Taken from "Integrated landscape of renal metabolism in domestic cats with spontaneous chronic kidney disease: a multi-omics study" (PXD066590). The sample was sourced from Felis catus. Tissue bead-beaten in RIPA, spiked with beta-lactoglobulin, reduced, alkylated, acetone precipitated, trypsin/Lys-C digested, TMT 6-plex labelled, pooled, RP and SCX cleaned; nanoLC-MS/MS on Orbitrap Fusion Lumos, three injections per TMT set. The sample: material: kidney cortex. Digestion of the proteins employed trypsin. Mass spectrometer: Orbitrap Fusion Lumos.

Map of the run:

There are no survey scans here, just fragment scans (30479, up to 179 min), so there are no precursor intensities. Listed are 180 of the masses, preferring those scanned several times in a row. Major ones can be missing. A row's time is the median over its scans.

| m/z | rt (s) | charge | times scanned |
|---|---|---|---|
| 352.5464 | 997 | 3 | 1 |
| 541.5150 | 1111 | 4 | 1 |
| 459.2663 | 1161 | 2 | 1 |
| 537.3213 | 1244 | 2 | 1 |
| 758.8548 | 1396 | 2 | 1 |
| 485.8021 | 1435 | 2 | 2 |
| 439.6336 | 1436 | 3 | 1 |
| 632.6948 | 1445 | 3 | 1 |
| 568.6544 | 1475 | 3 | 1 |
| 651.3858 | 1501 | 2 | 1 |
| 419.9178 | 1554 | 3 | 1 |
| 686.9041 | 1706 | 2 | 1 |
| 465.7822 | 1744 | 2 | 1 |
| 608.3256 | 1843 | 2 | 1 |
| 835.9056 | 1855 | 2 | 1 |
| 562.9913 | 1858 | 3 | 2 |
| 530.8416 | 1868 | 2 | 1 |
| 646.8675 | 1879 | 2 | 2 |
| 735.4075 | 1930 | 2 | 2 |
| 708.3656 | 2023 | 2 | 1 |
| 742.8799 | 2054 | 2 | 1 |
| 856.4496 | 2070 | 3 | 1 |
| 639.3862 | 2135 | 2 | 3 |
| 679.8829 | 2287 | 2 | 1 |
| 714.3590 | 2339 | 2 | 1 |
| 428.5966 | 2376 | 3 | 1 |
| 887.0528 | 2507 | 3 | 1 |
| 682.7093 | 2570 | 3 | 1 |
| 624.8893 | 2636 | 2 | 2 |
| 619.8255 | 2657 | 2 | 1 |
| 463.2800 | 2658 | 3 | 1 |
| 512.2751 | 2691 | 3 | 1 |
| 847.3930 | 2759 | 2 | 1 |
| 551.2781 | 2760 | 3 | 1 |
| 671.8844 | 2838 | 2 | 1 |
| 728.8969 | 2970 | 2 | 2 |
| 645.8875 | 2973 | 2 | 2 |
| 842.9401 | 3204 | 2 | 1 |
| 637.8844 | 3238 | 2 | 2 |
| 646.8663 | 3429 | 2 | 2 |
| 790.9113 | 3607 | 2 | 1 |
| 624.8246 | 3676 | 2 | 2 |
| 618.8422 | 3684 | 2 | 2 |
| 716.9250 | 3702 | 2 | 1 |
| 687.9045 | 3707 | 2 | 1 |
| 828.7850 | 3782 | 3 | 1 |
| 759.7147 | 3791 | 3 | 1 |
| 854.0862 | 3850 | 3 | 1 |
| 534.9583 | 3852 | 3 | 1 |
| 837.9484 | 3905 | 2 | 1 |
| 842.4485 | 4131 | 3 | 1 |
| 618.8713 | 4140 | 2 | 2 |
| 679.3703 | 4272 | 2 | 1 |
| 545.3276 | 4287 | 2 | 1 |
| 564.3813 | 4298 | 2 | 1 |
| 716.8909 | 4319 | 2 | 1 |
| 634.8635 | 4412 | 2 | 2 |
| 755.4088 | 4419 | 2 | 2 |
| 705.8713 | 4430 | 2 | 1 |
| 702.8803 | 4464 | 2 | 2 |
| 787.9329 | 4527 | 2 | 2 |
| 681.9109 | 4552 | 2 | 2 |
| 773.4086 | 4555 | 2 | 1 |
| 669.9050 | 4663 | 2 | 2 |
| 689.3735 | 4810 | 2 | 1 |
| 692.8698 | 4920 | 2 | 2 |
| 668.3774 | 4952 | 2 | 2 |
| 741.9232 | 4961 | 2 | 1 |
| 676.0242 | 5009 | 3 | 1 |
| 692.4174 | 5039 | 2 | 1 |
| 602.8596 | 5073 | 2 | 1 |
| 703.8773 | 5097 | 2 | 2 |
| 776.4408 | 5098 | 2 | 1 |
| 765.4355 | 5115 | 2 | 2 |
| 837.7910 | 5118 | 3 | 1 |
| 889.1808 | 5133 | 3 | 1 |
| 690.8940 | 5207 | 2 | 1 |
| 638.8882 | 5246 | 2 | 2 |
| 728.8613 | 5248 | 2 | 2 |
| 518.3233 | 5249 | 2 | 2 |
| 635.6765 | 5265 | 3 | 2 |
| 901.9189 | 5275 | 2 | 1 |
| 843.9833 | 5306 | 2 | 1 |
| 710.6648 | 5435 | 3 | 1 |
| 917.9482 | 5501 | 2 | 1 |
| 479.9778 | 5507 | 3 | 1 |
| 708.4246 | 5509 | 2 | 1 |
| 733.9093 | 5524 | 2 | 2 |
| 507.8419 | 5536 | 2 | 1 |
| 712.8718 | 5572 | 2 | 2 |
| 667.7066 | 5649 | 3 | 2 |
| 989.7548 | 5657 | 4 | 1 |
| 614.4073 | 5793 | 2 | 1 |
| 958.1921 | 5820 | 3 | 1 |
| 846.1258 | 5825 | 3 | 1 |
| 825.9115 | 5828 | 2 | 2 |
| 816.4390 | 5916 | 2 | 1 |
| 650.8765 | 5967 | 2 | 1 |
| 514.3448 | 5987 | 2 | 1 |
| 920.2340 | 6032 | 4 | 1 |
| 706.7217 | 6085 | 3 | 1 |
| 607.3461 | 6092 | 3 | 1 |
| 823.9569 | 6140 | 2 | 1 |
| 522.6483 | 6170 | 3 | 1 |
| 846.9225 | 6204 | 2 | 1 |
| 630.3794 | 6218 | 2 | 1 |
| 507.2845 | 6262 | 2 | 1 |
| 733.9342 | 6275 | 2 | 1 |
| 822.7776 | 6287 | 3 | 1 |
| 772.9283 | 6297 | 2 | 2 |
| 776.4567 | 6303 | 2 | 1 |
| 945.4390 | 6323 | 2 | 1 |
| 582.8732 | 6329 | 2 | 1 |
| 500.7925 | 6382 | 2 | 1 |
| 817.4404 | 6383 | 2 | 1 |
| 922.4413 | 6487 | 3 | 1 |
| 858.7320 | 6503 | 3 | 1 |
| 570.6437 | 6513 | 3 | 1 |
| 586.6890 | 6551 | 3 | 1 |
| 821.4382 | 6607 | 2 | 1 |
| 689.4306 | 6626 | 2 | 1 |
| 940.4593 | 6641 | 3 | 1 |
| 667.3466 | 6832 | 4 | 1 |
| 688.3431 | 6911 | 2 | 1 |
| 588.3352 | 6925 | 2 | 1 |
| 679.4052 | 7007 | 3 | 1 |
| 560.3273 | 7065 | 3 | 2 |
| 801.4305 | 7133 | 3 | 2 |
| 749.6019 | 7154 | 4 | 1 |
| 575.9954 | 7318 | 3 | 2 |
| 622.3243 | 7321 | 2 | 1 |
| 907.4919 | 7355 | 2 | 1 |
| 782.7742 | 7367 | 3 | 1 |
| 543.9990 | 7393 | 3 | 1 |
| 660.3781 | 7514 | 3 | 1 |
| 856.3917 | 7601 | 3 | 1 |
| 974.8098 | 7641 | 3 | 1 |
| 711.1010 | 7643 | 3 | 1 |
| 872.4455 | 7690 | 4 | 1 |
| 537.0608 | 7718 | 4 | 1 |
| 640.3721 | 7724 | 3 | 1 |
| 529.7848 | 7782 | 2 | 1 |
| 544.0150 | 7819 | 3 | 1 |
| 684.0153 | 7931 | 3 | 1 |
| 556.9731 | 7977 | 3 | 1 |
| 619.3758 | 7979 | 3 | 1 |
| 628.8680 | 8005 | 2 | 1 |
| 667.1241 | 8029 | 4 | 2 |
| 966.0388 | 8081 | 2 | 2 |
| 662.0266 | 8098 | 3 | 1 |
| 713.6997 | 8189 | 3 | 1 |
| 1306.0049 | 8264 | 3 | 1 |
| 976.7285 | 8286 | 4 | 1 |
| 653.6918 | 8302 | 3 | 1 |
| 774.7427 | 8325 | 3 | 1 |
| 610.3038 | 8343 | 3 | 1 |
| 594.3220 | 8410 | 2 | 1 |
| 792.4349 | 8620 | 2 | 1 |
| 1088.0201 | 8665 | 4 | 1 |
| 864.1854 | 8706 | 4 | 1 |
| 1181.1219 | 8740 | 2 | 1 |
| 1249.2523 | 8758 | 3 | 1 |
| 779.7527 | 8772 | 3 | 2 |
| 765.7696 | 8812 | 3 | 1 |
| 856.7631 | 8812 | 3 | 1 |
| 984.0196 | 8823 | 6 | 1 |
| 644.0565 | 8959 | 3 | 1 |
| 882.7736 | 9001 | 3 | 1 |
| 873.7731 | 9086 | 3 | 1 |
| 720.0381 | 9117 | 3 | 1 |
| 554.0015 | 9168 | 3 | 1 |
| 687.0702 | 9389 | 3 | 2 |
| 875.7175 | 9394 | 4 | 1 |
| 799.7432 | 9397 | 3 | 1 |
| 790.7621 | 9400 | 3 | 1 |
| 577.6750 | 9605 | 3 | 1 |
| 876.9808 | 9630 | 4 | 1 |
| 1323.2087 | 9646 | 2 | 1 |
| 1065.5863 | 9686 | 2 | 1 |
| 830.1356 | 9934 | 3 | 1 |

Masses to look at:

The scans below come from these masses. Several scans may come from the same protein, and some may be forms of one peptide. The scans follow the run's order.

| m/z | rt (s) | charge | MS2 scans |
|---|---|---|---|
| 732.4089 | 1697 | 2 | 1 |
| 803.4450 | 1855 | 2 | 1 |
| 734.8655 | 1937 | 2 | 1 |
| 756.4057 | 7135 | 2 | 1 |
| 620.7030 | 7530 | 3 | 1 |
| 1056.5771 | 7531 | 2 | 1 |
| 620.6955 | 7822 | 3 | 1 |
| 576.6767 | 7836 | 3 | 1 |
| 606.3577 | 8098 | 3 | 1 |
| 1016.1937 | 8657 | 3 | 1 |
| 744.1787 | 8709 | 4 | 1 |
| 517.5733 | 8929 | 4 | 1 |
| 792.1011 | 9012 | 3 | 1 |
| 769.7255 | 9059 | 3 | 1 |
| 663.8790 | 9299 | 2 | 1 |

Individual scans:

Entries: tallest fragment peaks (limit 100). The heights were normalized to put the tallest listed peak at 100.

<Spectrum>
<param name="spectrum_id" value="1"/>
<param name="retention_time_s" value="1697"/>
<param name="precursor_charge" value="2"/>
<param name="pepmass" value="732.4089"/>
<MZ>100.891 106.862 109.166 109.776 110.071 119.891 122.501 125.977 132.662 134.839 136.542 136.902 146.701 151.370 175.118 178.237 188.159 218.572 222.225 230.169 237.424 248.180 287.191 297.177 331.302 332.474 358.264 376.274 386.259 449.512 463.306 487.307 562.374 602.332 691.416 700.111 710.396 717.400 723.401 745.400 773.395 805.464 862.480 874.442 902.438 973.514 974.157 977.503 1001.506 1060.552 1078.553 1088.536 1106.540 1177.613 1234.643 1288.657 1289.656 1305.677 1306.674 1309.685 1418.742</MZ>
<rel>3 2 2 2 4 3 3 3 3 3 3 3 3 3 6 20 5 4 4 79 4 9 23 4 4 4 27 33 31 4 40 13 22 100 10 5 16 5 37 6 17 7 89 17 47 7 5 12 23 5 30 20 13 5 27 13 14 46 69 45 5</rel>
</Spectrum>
Annotated peaks: y1 = 376.274 | y2 = 463.306 | y3 = 562.374 | y4 = 691.416 | y5 = 805.464 | y6 = 862.480 | y7 = 977.503 | y8 = 1078.553 | y9 = 1177.613 | b1 = 287.191 | b2 = 386.259 | b3 = 487.307 | b4 = 602.332 | b6 = 773.395 | b7 = 902.438 | b8 = 1001.506 | b9 = 1088.536 | y8-H2O = 1060.552 | a2 = 358.264 | a6 = 745.400 | a7 = 874.442 | a8 = 973.514 | precursor-H2O++ = 723.401 | intact tag = 230.169
Best hit: [TMT6plex]-GVTDGNEVSK[TMT6plex]
ID confidence: 99%
Could also be: none

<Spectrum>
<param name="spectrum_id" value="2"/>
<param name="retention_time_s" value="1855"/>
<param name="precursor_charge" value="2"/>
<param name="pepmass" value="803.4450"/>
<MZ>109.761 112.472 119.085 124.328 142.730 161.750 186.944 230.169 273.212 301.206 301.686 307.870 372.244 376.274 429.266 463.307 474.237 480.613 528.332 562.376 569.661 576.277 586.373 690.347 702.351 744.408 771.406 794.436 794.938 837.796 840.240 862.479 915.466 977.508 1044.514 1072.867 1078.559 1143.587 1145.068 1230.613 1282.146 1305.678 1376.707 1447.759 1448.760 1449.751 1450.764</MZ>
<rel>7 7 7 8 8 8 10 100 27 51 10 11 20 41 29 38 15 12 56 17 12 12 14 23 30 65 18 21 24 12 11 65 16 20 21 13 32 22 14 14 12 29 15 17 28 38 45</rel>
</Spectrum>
Compared with scan 1, this peptide measures about 142.07 Da heavier. The peaks in common include scan 1's y1, y2, y3, y6, y7 and y8. Shifted by that mass: scan 1's b1 to 429.266 (b3 here), b2 to 528.332 (b4 here), b4 to 744.408 (b6 here), b6 to 915.466 (b8 here), b7 to 1044.514 (b9 here).
Annotated peaks: y1 = 376.274 | y2 = 463.307 | y3 = 562.376 | y6 = 862.479 | y7 = 977.508 | y8 = 1078.559 | y11 = 1305.678 | b1 = 301.206 | b2 = 372.244 | b3 = 429.266 | b4 = 528.332 | b6 = 744.408 | b8 = 915.466 | b9 = 1044.514 | b10 = 1143.587 | b11 = 1230.613 | a1 = 273.212 | precursor-H2O++ = 794.436 | precursor-NH3++ = 794.938 | intact tag = 230.169
Best hit: [TMT6plex]-AAGVTDGNEVSK[TMT6plex]
ID confidence: 99%
Could also be: none

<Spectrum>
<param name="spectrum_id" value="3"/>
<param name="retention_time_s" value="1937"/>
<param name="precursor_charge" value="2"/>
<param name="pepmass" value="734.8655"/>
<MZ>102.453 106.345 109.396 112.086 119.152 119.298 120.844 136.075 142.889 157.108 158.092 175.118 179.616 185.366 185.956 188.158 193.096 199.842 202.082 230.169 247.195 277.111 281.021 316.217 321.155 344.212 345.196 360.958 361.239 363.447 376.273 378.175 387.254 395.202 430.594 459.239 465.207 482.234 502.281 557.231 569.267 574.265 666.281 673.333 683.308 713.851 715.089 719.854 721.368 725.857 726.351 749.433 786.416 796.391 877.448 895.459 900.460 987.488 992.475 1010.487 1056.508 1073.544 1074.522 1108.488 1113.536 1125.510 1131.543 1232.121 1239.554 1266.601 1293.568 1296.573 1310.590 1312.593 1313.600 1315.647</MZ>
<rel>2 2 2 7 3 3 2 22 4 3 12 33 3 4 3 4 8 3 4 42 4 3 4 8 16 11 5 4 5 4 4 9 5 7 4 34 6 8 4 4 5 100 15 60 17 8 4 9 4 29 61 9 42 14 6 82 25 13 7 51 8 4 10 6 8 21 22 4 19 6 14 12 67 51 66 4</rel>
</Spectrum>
Annotated peaks: y1 = 175.118 | y3 = 395.202 | y4 = 482.234 | y5 = 569.267 | y6 = 683.308 | y7 = 796.391 | y8 = 895.459 | y9 = 1010.487 | y10 = 1125.510 | b1 = 344.212 | b2 = 459.239 | b3 = 574.265 | b4 = 673.333 | b5 = 786.416 | b6 = 900.460 | b7 = 987.488 | b8 = 1074.522 | b9 = 1131.543 | y1-H2O = 157.108 | y1-NH3 = 158.092 | y2-NH3 = 321.155 | y3-NH3 = 378.175 | y4-NH3 = 465.207 | y6-NH3 = 666.281 | y8-H2O = 877.448 | y9-H2O = 992.475 | y10-NH3 = 1108.488 | b8-H2O = 1056.508 | b9-H2O = 1113.536 | a1 = 316.217 | precursor-H2O++ = 725.857 | precursor-NH3++ = 726.351 | internal NS = 202.082 | imm(R-NH3) = 112.086 | imm(Y) = 136.075 | intact tag = 230.169
Best hit: [TMT6plex]-NDDVINSSGYR
ID confidence: 99%
Could also be: none

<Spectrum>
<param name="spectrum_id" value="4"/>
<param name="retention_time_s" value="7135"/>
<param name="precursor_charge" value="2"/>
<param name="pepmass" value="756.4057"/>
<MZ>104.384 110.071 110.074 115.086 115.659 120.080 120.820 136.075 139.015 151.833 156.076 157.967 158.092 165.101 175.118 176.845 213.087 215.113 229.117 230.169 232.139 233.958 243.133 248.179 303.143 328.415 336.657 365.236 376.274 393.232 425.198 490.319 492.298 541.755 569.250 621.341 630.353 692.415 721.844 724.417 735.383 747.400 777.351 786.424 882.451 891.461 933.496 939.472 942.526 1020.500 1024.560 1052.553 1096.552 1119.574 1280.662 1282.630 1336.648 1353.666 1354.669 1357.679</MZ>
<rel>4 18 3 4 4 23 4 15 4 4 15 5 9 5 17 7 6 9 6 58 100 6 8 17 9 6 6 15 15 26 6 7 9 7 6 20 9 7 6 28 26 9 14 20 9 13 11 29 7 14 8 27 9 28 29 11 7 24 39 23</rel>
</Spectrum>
Annotated peaks: y1 = 175.118 | y2 = 232.139 | y6 = 630.353 | y8 = 891.461 | y9 = 1020.500 | y10 = 1119.574 | b1 = 393.232 | b2 = 492.298 | b3 = 621.341 | b4 = 735.383 | b5 = 882.451 | b6 = 939.472 | b7 = 1052.553 | b9 = 1280.662 | y1-NH3 = 158.092 | y2-NH3 = 215.113 | a1 = 365.236 | a7 = 1024.560 | precursor-H2O++ = 747.400 | internal VE = 229.117 | imm(F) = 120.080 | imm(Y) = 136.075 | intact tag = 230.169
Best hit: [TMT6plex]-YVENFGLIDGR
ID confidence: 99%
Could also be: none

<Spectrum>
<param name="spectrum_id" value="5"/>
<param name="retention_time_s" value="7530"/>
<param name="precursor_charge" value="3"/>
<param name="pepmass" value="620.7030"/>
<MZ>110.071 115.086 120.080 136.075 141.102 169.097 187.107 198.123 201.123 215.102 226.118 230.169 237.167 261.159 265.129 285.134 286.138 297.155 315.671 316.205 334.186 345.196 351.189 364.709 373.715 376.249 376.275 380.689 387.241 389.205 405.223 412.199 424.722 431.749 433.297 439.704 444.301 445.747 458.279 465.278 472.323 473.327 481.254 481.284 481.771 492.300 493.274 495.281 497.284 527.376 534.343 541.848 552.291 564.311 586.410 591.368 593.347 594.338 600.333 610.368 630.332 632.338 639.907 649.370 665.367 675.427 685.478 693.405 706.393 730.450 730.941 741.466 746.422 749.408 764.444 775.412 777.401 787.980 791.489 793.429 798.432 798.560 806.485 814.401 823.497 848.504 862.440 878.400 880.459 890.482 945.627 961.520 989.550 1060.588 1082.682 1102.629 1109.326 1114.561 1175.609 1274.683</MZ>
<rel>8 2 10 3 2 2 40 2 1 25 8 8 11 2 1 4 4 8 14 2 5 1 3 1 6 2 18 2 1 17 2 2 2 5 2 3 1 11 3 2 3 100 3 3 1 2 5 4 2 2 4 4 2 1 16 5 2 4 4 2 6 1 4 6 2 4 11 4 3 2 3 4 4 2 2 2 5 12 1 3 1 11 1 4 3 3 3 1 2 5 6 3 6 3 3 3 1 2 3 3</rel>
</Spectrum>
Annotated peaks: y1 = 376.275 | y2 = 473.327 | y2++ = 237.167 | y3 = 586.410 | y4 = 685.478 | y5 = 798.560 | y6 = 945.627 | y7 = 1082.682 | y7++ = 541.848 | y9++ = 639.907 | y10++ = 675.427 | y12++ = 787.980 | y13++ = 823.497 | b2 = 215.102 | b3 = 286.138 | b11 = 1175.609 | b12 = 1274.683 | y11-NH3++ = 730.941 | a2 = 187.107 | internal AP-CO = 141.102 | internal AP = 169.097 | internal PQ-CO = 198.123 | internal PQ = 226.118 | internal FL = 261.159 | internal HF = 285.134 | internal APQ = 297.155 | internal PVH = 334.186 | internal APVH = 405.223 | internal PVHF = 481.254 | internal PQAPV = 493.274 | internal VHFL = 497.284 | internal PVHFL = 594.338 | internal PQAPVH = 630.332 | internal PVHFLV = 693.405 | imm(H) = 110.071 | imm(F) = 120.080 | intact tag = 230.169
Best hit: DVAPQAPVHFLVIPK[TMT6plex]
ID confidence: 99%
Could also be: none

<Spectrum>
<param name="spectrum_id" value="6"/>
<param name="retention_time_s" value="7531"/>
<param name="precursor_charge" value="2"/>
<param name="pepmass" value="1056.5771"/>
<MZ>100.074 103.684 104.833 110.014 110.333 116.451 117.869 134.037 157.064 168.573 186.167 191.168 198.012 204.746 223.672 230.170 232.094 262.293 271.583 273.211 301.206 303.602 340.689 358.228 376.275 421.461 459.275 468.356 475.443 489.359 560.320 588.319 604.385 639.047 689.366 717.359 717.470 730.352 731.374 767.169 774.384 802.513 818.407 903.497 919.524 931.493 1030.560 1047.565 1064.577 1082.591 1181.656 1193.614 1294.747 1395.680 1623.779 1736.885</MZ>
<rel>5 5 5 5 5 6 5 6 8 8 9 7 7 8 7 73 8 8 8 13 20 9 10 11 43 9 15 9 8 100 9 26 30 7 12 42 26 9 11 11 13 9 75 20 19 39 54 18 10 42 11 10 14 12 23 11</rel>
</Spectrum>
Annotated peaks: y1 = 376.275 | y2 = 489.359 | y3 = 604.385 | y4 = 717.470 | y6 = 919.524 | y7 = 1082.591 | y8 = 1181.656 | y9 = 1294.747 | b1 = 301.206 | b2 = 358.228 | b3 = 459.275 | b4 = 588.319 | b5 = 717.359 | b6 = 818.407 | b7 = 931.493 | b8 = 1030.560 | b9 = 1193.614 | b11 = 1395.680 | b13 = 1623.779 | b14 = 1736.885 | y7-H2O = 1064.577 | a1 = 273.211 | a4 = 560.320 | a5 = 689.366 | a7 = 903.497 | precursor-H2O++ = 1047.565 | intact tag = 230.170
Best hit: [TMT6plex]-AGTEETIVYSDIDLK[TMT6plex]
ID confidence: 99%
Could also be: none

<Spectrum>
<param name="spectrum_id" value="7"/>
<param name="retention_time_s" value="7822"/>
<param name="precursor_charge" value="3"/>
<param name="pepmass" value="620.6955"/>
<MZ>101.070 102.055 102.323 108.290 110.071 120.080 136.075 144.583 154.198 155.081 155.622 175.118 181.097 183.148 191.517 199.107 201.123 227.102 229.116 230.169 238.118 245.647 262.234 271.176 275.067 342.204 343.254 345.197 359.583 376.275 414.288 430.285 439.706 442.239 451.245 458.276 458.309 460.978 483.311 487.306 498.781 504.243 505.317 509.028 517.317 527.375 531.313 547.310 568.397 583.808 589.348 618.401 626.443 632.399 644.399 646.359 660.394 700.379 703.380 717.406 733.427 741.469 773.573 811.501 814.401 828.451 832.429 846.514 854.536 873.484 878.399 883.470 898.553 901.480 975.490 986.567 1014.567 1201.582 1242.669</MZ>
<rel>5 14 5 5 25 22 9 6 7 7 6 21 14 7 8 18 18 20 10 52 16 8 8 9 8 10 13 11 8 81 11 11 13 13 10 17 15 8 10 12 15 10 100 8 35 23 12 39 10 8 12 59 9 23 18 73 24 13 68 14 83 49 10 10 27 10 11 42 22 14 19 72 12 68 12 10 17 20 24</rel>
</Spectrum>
Annotated peaks: y1 = 376.275 | y2 = 505.317 | y3 = 618.401 | y4 = 733.427 | y5 = 846.514 | b3 = 517.317 | b4 = 646.359 | b5 = 703.380 | b7 = 901.480 | b8 = 1014.567 | b10 = 1242.669 | y2-H2O = 487.306 | b7-H2O = 883.470 | a7 = 873.484 | a8 = 986.567 | internal GP = 155.081 | internal PT-H2O = 181.097 | internal PT = 199.107 | internal SL = 201.123 | internal LD = 229.116 | internal ILD = 342.204 | imm(E) = 102.055 | intact tag = 230.169
Best hit: [TMT6plex]-SSLEGPTILDIEK[TMT6plex]
ID confidence: 99%
Could also be: none

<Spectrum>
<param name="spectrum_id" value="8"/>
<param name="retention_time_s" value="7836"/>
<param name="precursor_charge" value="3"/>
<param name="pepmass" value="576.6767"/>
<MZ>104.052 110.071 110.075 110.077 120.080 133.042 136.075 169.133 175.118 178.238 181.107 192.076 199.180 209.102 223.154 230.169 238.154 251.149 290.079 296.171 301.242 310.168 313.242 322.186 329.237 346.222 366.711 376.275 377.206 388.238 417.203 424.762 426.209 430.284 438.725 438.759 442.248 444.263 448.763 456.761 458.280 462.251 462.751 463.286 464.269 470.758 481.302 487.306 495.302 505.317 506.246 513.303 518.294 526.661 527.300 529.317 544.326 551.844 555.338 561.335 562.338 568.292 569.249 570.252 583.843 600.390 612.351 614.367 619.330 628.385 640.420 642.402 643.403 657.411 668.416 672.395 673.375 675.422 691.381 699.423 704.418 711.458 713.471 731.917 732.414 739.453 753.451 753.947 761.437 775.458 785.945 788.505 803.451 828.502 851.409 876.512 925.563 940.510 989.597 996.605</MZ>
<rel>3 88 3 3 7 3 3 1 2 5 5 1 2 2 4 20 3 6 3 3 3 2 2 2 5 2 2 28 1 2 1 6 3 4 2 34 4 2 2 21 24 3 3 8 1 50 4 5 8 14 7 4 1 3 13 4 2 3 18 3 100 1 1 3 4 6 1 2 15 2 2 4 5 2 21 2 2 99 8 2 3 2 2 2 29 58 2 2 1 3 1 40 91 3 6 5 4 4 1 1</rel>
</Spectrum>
Annotated peaks: y1 = 376.275 | y2 = 505.317 | y3 = 562.338 | y4 = 675.422 | y5 = 788.505 | y6 = 925.563 | y6++ = 463.286 | y7 = 996.605 | b1 = 377.206 | b2 = 506.246 | b3 = 619.330 | b4 = 732.414 | b5 = 803.451 | b6 = 940.510 | b6++ = 470.758 | b7++ = 527.300 | b8++ = 583.843 | b9++ = 612.351 | y2-H2O = 487.306 | y3-H2O = 544.326 | y4-H2O = 657.411 | b2-CH4SO = 442.248 | b4-CH4SO = 668.416 | b5-CH4SO = 739.453 | b6-CH4SO = 876.512 | b7-CH4SO = 989.597 | b7-H2O++ = 518.294 | a4 = 704.418 | a5 = 775.458 | precursor-CH4SO+++ = 555.338 | internal AH-CO = 181.107 | internal AH = 209.102 | internal HL-CO = 223.154 | internal HL = 251.149 | internal LAH = 322.186 | imm(M) = 104.052 | imm(H) = 110.071 | intact tag = 230.169
Best hit: [TMT6plex]-M[Oxidation]ELLAHLLGEK[TMT6plex]
ID confidence: 99%
Could also be: none

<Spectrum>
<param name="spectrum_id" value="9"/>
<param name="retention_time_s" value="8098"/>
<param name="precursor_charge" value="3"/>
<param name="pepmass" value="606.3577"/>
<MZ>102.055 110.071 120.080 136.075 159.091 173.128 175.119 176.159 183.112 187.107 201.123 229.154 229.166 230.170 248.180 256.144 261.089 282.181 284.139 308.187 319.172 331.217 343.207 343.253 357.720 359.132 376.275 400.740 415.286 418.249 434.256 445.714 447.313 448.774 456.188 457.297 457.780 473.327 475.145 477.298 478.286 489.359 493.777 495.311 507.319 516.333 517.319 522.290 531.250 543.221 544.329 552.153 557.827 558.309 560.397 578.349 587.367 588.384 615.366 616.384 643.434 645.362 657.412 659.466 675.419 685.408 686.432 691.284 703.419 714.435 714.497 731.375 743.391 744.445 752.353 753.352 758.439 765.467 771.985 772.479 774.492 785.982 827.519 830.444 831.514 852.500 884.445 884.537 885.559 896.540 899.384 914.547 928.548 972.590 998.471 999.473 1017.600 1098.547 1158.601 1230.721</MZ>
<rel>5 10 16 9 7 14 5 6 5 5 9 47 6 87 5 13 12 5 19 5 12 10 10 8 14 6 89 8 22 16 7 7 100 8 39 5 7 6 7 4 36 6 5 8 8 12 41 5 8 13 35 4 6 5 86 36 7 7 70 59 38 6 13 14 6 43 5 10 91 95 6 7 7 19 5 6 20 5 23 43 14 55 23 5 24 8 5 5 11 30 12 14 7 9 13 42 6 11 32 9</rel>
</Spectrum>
Annotated peaks: y1 = 376.275 | y2 = 447.313 | y3 = 560.397 | y4 = 659.466 | y5 = 774.492 | y6 = 831.514 | y7 = 1017.600 | y8++ = 557.827 | y10+++ = 434.256 | b2 = 418.249 | b3 = 517.319 | b4 = 616.384 | b5 = 703.419 | b9 = 1158.601 | b5-H2O = 685.408 | a5 = 675.419 | internal WGD = 359.132 | internal PWGD = 456.188 | imm(W) = 159.091 | intact tag = 230.170
Best hit: [TMT6plex]-STVVSPWGDVLAK[TMT6plex]
ID confidence: 99%
Could also be: none

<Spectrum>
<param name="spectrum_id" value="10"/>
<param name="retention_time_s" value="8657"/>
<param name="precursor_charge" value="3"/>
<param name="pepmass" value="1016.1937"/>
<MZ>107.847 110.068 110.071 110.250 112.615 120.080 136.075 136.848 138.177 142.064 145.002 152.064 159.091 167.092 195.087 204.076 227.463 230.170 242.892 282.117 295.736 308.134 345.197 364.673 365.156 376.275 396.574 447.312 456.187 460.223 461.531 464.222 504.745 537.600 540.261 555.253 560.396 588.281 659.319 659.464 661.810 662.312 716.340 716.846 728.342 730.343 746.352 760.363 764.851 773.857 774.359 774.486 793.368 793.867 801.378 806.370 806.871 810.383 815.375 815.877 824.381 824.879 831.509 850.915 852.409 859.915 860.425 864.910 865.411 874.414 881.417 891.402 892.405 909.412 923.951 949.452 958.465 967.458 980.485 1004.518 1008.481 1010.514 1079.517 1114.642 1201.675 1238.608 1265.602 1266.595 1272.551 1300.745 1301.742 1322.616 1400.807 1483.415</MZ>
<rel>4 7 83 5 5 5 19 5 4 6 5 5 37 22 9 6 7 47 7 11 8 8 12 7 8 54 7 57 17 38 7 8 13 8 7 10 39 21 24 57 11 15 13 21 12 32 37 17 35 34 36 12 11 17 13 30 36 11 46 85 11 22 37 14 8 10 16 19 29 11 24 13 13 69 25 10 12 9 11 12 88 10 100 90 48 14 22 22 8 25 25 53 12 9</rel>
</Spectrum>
Compared with scan 9, this peptide measures about 1229.51 Da heavier. Recurring here: scan 9's y1, y2, y3, y4, y5 and y6.
Annotated peaks: y1 = 376.275 | y2 = 447.312 | y3 = 560.396 | y4 = 659.464 | y5 = 774.486 | y6 = 831.509 | y8 = 1114.642 | y9 = 1201.675 | y10 = 1300.745 | b1 = 345.197 | b2 = 460.223 | b3 = 588.281 | b4 = 659.319 | b5 = 746.352 | b6 = 909.412 | b7 = 1008.481 | b8 = 1079.517 | b9 = 1265.602 | b10 = 1322.616 | b11++ = 730.343 | b12++ = 773.857 | b13++ = 824.381 | b5-H2O = 728.342 | b6-H2O = 891.402 | b12-H2O++ = 764.851 | b13-H2O++ = 815.375 | b14-H2O++ = 864.910 | b14-NH3++ = 865.411 | a6 = 881.417 | a7 = 980.485 | precursor-NH3+++ = 1010.514 | internal GH-CO = 167.092 | internal GH = 195.087 | internal GHS = 282.117 | internal PWGD = 456.187 | internal PWGDV = 555.253 | imm(H) = 110.071 | imm(Y) = 136.075 | imm(W) = 159.091 | intact tag = 230.170 | b12++ isotope = 774.359 | b13-H2O++ isotope = 815.877 | b6-H2O isotope = 892.405 | b9 isotope = 1266.595 | y10 isotope = 1301.742
Best hit: [TMT6plex]-DDQASYVAWGHSTVVSPWGDVLAK[TMT6plex]
ID confidence: 99%
Could also be: none

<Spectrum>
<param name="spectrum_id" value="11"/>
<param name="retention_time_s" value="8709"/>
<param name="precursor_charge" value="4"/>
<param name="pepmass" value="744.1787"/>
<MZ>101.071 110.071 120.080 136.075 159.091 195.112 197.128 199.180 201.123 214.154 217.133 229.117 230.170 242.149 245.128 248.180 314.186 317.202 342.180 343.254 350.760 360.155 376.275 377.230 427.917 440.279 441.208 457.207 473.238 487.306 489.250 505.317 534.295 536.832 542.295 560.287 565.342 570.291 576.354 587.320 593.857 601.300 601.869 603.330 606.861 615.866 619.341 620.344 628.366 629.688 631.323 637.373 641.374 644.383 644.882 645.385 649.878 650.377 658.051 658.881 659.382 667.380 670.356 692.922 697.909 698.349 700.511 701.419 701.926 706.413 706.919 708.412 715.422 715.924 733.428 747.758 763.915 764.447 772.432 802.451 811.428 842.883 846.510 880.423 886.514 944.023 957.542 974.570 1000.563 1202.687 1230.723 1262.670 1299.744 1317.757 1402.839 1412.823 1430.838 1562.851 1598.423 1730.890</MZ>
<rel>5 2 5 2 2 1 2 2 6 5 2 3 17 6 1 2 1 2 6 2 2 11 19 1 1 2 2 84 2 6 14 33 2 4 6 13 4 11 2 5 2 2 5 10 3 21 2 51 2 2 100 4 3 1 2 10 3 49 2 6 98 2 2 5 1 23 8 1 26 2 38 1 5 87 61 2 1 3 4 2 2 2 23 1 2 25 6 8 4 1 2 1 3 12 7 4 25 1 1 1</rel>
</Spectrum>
Annotated peaks: y1 = 376.275 | y2 = 505.317 | y3 = 620.344 | y4 = 733.428 | y5 = 846.510 | y6 = 974.570 | y8 = 1202.687 | y11++ = 772.432 | b1 = 343.254 | b2 = 700.511 | b2++ = 350.760 | b6++ = 536.832 | b7++ = 565.342 | b8 = 1230.723 | b8++ = 615.866 | b9 = 1317.757 | b9++ = 659.382 | b10 = 1430.838 | b10++ = 715.924 | b11++ = 764.447 | b13++ = 886.514 | b14++ = 944.023 | b15++ = 1000.563 | y2-H2O = 487.306 | y4-H2O = 715.422 | y6-NH3 = 957.542 | y11-NH3++ = 763.915 | b8-H2O++ = 606.861 | b9-H2O = 1299.744 | b9-H2O++ = 650.377 | b10-H2O = 1412.823 | b10-H2O++ = 706.919 | a10 = 1402.839 | internal PP = 195.112 | internal SI = 201.123 | internal IQ-CO = 214.154 | internal PF-CO = 217.133 | internal DI = 229.117 | internal IQ = 242.149 | internal PF = 245.128 | internal PPF = 342.180 | internal PFD = 360.155 | internal PPFD = 457.207 | internal PFDI = 473.238 | internal PPFDI = 570.291 | internal PFDIQ = 601.300 | internal PPFDIQ = 698.349 | imm(Q) = 101.071 | imm(F) = 120.080 | intact tag = 230.170
Best hit: [TMT6plex]-IK[TMT6plex]PGSMGTSIPPFDIQIIDEK[TMT6plex]
ID confidence: 99%
Could also be: none

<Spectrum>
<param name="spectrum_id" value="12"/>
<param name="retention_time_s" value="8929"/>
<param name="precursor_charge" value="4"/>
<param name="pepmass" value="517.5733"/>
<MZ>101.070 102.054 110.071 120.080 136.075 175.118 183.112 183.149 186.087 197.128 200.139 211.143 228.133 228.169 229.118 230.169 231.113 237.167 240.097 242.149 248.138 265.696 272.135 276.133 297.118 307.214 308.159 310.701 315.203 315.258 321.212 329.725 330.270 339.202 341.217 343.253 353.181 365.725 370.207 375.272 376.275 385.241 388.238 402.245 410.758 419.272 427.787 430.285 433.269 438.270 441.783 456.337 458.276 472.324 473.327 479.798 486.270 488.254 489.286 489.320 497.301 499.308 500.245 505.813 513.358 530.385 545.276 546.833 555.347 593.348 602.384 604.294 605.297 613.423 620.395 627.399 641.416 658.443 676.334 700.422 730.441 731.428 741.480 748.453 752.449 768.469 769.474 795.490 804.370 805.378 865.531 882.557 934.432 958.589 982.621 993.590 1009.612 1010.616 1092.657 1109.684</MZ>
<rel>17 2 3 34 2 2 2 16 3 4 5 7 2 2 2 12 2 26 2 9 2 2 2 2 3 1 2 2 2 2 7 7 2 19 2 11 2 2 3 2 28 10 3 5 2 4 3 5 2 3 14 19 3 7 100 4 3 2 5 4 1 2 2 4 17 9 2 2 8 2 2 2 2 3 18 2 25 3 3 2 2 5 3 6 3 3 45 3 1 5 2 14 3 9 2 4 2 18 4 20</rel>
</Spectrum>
Annotated peaks: y1 = 376.275 | y2 = 473.327 | y2++ = 237.167 | y3 = 620.395 | y3++ = 310.701 | y4 = 748.453 | y6 = 958.589 | y6++ = 479.798 | b1 = 343.253 | b2 = 456.337 | b3 = 513.358 | b4 = 641.416 | b5 = 769.474 | b6 = 882.557 | b7 = 1010.616 | b8 = 1109.684 | y3-H2O = 602.384 | y4-H2O = 730.441 | y4-NH3 = 731.428 | b5-NH3 = 752.449 | b6-NH3 = 865.531 | b7-NH3 = 993.590 | b8-NH3 = 1092.657 | a1 = 315.258 | a4 = 613.423 | a5 = 741.480 | a7 = 982.621 | internal PI-CO = 183.149 | internal GQ = 186.087 | internal VP = 197.128 | internal QV-CO = 200.139 | internal PI = 211.143 | internal QV = 228.133 | internal QI = 242.149 | internal QF-CO = 248.138 | internal QF = 276.133 | internal PIQ = 339.202 | internal IQV = 341.217 | internal QQI = 370.207 | internal IQVP = 438.270 | internal PIQF = 486.270 | imm(Q) = 101.070 | imm(F) = 120.080 | intact tag = 230.169
Best hit: [TMT6plex]-LLGQQIQVPIQFPK[TMT6plex]
ID confidence: 99%
Could also be: none

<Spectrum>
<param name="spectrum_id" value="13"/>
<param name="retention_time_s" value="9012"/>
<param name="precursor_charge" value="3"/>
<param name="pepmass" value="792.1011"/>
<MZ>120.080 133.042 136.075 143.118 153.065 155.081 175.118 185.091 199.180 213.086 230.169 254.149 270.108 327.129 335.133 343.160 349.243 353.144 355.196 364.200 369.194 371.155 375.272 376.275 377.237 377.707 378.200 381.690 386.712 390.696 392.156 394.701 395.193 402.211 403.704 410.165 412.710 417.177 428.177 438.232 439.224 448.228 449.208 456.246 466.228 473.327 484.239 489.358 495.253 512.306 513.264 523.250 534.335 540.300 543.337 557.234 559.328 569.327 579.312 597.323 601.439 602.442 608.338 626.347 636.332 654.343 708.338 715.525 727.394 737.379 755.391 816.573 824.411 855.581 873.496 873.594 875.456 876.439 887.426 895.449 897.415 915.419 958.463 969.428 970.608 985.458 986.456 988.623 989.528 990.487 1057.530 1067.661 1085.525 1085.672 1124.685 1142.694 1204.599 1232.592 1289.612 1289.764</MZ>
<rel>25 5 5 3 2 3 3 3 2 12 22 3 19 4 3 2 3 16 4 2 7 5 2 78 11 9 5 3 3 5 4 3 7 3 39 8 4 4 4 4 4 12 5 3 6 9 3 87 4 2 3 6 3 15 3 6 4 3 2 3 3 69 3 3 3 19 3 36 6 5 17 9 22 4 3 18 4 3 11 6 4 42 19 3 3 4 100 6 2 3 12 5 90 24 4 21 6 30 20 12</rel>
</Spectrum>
Annotated peaks: y1 = 376.275 | y2 = 489.358 | y3 = 602.442 | y4 = 715.525 | y5 = 816.573 | y6 = 873.594 | y7 = 988.623 | y8 = 1085.672 | y8++ = 543.337 | y9 = 1142.694 | y10 = 1289.764 | b1 = 377.237 | b2 = 540.300 | b3 = 654.343 | b4 = 755.391 | b5 = 915.419 | b6 = 986.456 | b7 = 1085.525 | b8 = 1232.592 | b9 = 1289.612 | y6-H2O = 855.581 | y7-H2O = 970.608 | y8-H2O = 1067.661 | y8-H2O++ = 534.335 | y9-H2O = 1124.685 | b3-H2O = 636.332 | b4-H2O = 737.379 | b5-H2O = 897.415 | b6-NH3 = 969.428 | a1 = 349.243 | a2 = 512.306 | a3 = 626.347 | a4 = 727.394 | a5 = 887.426 | a6 = 958.463 | a7 = 1057.530 | a8 = 1204.599 | internal GP = 155.081 | internal PD-CO = 185.091 | internal PD = 213.086 | internal GPD = 270.108 | internal GPDG = 327.129 | internal PDGT = 371.155 | internal FGPD = 417.177 | internal PDGTL = 484.239 | internal PDGTLL = 597.323 | imm(F) = 120.080 | imm(C(cam)) = 133.042 | imm(Y) = 136.075 | intact tag = 230.169
Best hit: [TMT6plex]-FYNTC[Carbamidomethyl]AVFGPDGTLLIK[TMT6plex]
ID confidence: 99%
Could also be: none

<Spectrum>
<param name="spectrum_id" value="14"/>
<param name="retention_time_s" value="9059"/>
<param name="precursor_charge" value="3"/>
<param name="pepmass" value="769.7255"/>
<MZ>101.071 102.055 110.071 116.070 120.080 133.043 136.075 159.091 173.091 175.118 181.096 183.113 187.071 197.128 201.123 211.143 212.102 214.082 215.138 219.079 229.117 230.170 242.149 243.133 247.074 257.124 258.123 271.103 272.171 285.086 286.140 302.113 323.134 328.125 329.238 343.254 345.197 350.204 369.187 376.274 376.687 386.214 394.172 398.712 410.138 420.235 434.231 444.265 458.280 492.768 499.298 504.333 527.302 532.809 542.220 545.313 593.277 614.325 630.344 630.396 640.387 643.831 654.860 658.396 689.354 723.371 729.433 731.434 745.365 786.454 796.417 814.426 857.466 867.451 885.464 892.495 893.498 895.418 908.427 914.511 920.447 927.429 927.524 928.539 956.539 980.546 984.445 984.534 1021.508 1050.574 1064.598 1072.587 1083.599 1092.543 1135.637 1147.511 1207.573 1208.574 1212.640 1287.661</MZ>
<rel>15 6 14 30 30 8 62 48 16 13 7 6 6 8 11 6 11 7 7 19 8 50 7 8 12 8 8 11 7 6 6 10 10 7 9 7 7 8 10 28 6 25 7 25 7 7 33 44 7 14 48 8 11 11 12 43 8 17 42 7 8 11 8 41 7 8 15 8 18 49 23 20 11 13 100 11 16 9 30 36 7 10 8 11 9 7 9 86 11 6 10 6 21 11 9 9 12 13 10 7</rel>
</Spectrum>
Annotated peaks: y1 = 175.118 | y3 = 386.214 | y4 = 499.298 | y5 = 614.325 | y6 = 745.365 | y7 = 908.427 | y8 = 1021.508 | y9 = 1092.543 | y10 = 1207.573 | b1 = 345.197 | b2 = 458.280 | b3 = 545.313 | b4 = 658.396 | b5 = 786.454 | b6 = 914.511 | y3-NH3 = 369.187 | b3-H2O = 527.302 | b4-H2O = 640.387 | a4 = 630.396 | internal YMD = 410.138 | imm(Q) = 101.071 | imm(Y) = 136.075 | imm(W) = 159.091 | intact tag = 230.170 | y10 isotope = 1208.574
Best hit: [TMT6plex]-DLSIQQWDALYMDLPNR
ID confidence: 99%
Could also be: none

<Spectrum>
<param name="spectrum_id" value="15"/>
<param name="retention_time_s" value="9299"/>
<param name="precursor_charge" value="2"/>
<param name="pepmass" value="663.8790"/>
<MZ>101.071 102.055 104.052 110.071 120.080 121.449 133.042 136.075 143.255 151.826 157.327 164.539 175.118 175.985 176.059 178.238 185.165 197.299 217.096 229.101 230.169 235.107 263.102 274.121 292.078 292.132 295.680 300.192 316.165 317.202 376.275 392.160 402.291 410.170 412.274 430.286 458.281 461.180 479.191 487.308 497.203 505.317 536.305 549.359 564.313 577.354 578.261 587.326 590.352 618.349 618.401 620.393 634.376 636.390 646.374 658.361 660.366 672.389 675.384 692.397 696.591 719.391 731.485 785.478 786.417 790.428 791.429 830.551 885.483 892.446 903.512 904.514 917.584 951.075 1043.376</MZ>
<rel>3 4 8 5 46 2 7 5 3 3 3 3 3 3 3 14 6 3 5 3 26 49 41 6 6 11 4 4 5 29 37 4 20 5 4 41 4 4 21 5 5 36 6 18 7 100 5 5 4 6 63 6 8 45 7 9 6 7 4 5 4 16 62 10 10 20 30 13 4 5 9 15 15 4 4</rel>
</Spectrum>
Annotated peaks: y1 = 376.275 | y2 = 505.317 | y3 = 618.401 | y4 = 731.485 | y5 = 830.551 | y6 = 917.584 | b2 = 263.102 | b3 = 410.170 | b4 = 497.203 | y2-H2O = 487.308 | b3-H2O = 392.160 | b4-H2O = 479.191 | b5-H2O = 578.261 | a2 = 235.107 | internal SVI = 300.192 | imm(E) = 102.055 | imm(F) = 120.080 | intact tag = 230.169
Best hit: DFFSVILEK[TMT6plex]
ID confidence: 99%
Could also be: none

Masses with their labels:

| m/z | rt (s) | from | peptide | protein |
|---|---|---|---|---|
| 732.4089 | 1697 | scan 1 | [TMT6plex]-GVTDGNEVSK[TMT6plex] | SPAG8 |
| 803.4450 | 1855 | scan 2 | [TMT6plex]-AAGVTDGNEVSK[TMT6plex] | SPAG8 |
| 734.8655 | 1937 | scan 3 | [TMT6plex]-NDDVINSSGYR | ACSM1 |
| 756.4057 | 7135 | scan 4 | [TMT6plex]-YVENFGLIDGR | SPCS2 |
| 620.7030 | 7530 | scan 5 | DVAPQAPVHFLVIPK[TMT6plex] | SPAG8 |
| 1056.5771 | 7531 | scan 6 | [TMT6plex]-AGTEETIVYSDIDLK[TMT6plex] | NIT2 |
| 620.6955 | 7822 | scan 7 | [TMT6plex]-SSLEGPTILDIEK[TMT6plex] | CYFIP1 |
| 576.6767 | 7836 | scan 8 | [TMT6plex]-M[Oxidation]ELLAHLLGEK[TMT6plex] | a variant or close relative of GSTK1 |
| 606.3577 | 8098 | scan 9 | [TMT6plex]-STVVSPWGDVLAK[TMT6plex] | NIT2 |
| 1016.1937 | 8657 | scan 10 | [TMT6plex]-DDQASYVAWGHSTVVSPWGDVLAK[TMT6plex] | NIT2 |
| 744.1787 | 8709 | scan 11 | [TMT6plex]-IK[TMT6plex]PGSMGTSIPPFDIQIIDEK[TMT6plex] | ACSM1 |
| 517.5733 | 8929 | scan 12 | [TMT6plex]-LLGQQIQVPIQFPK[TMT6plex] | GSTK1 |
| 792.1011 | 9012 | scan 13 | [TMT6plex]-FYNTC[Carbamidomethyl]AVFGPDGTLLIK[TMT6plex] | NIT2 |
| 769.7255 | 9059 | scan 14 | [TMT6plex]-DLSIQQWDALYMDLPNR | PGM3 |
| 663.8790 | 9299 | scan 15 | DFFSVILEK[TMT6plex] | GSTK1 |

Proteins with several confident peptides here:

- Scans 1, 2 and 5: 3 peptides of HIT domain-containing protein (SPAG8, A0ABI7X428). These scans cover residues 43-54 and 92-106 of its 175 residues.
- Scans 3 and 11: 2 peptides of medium-chain acyl-CoA ligase (ACSM1, A0ABI7Z394). These scans cover residues 384-404 and 468-478 of its 577 residues.
- Scans 6, 9, 10 and 13: 4 peptides of Omega-amidase NIT2 (NIT2, A0ABI7X8I0). These scans cover residues 91-107 and 209-247 of its 274 residues.
- Scans 8, 12 and 15: 3 peptides of DSBA-like thioredoxin domain-containing protein (GSTK1, A0ABI7Y9V5) or of its close relatives.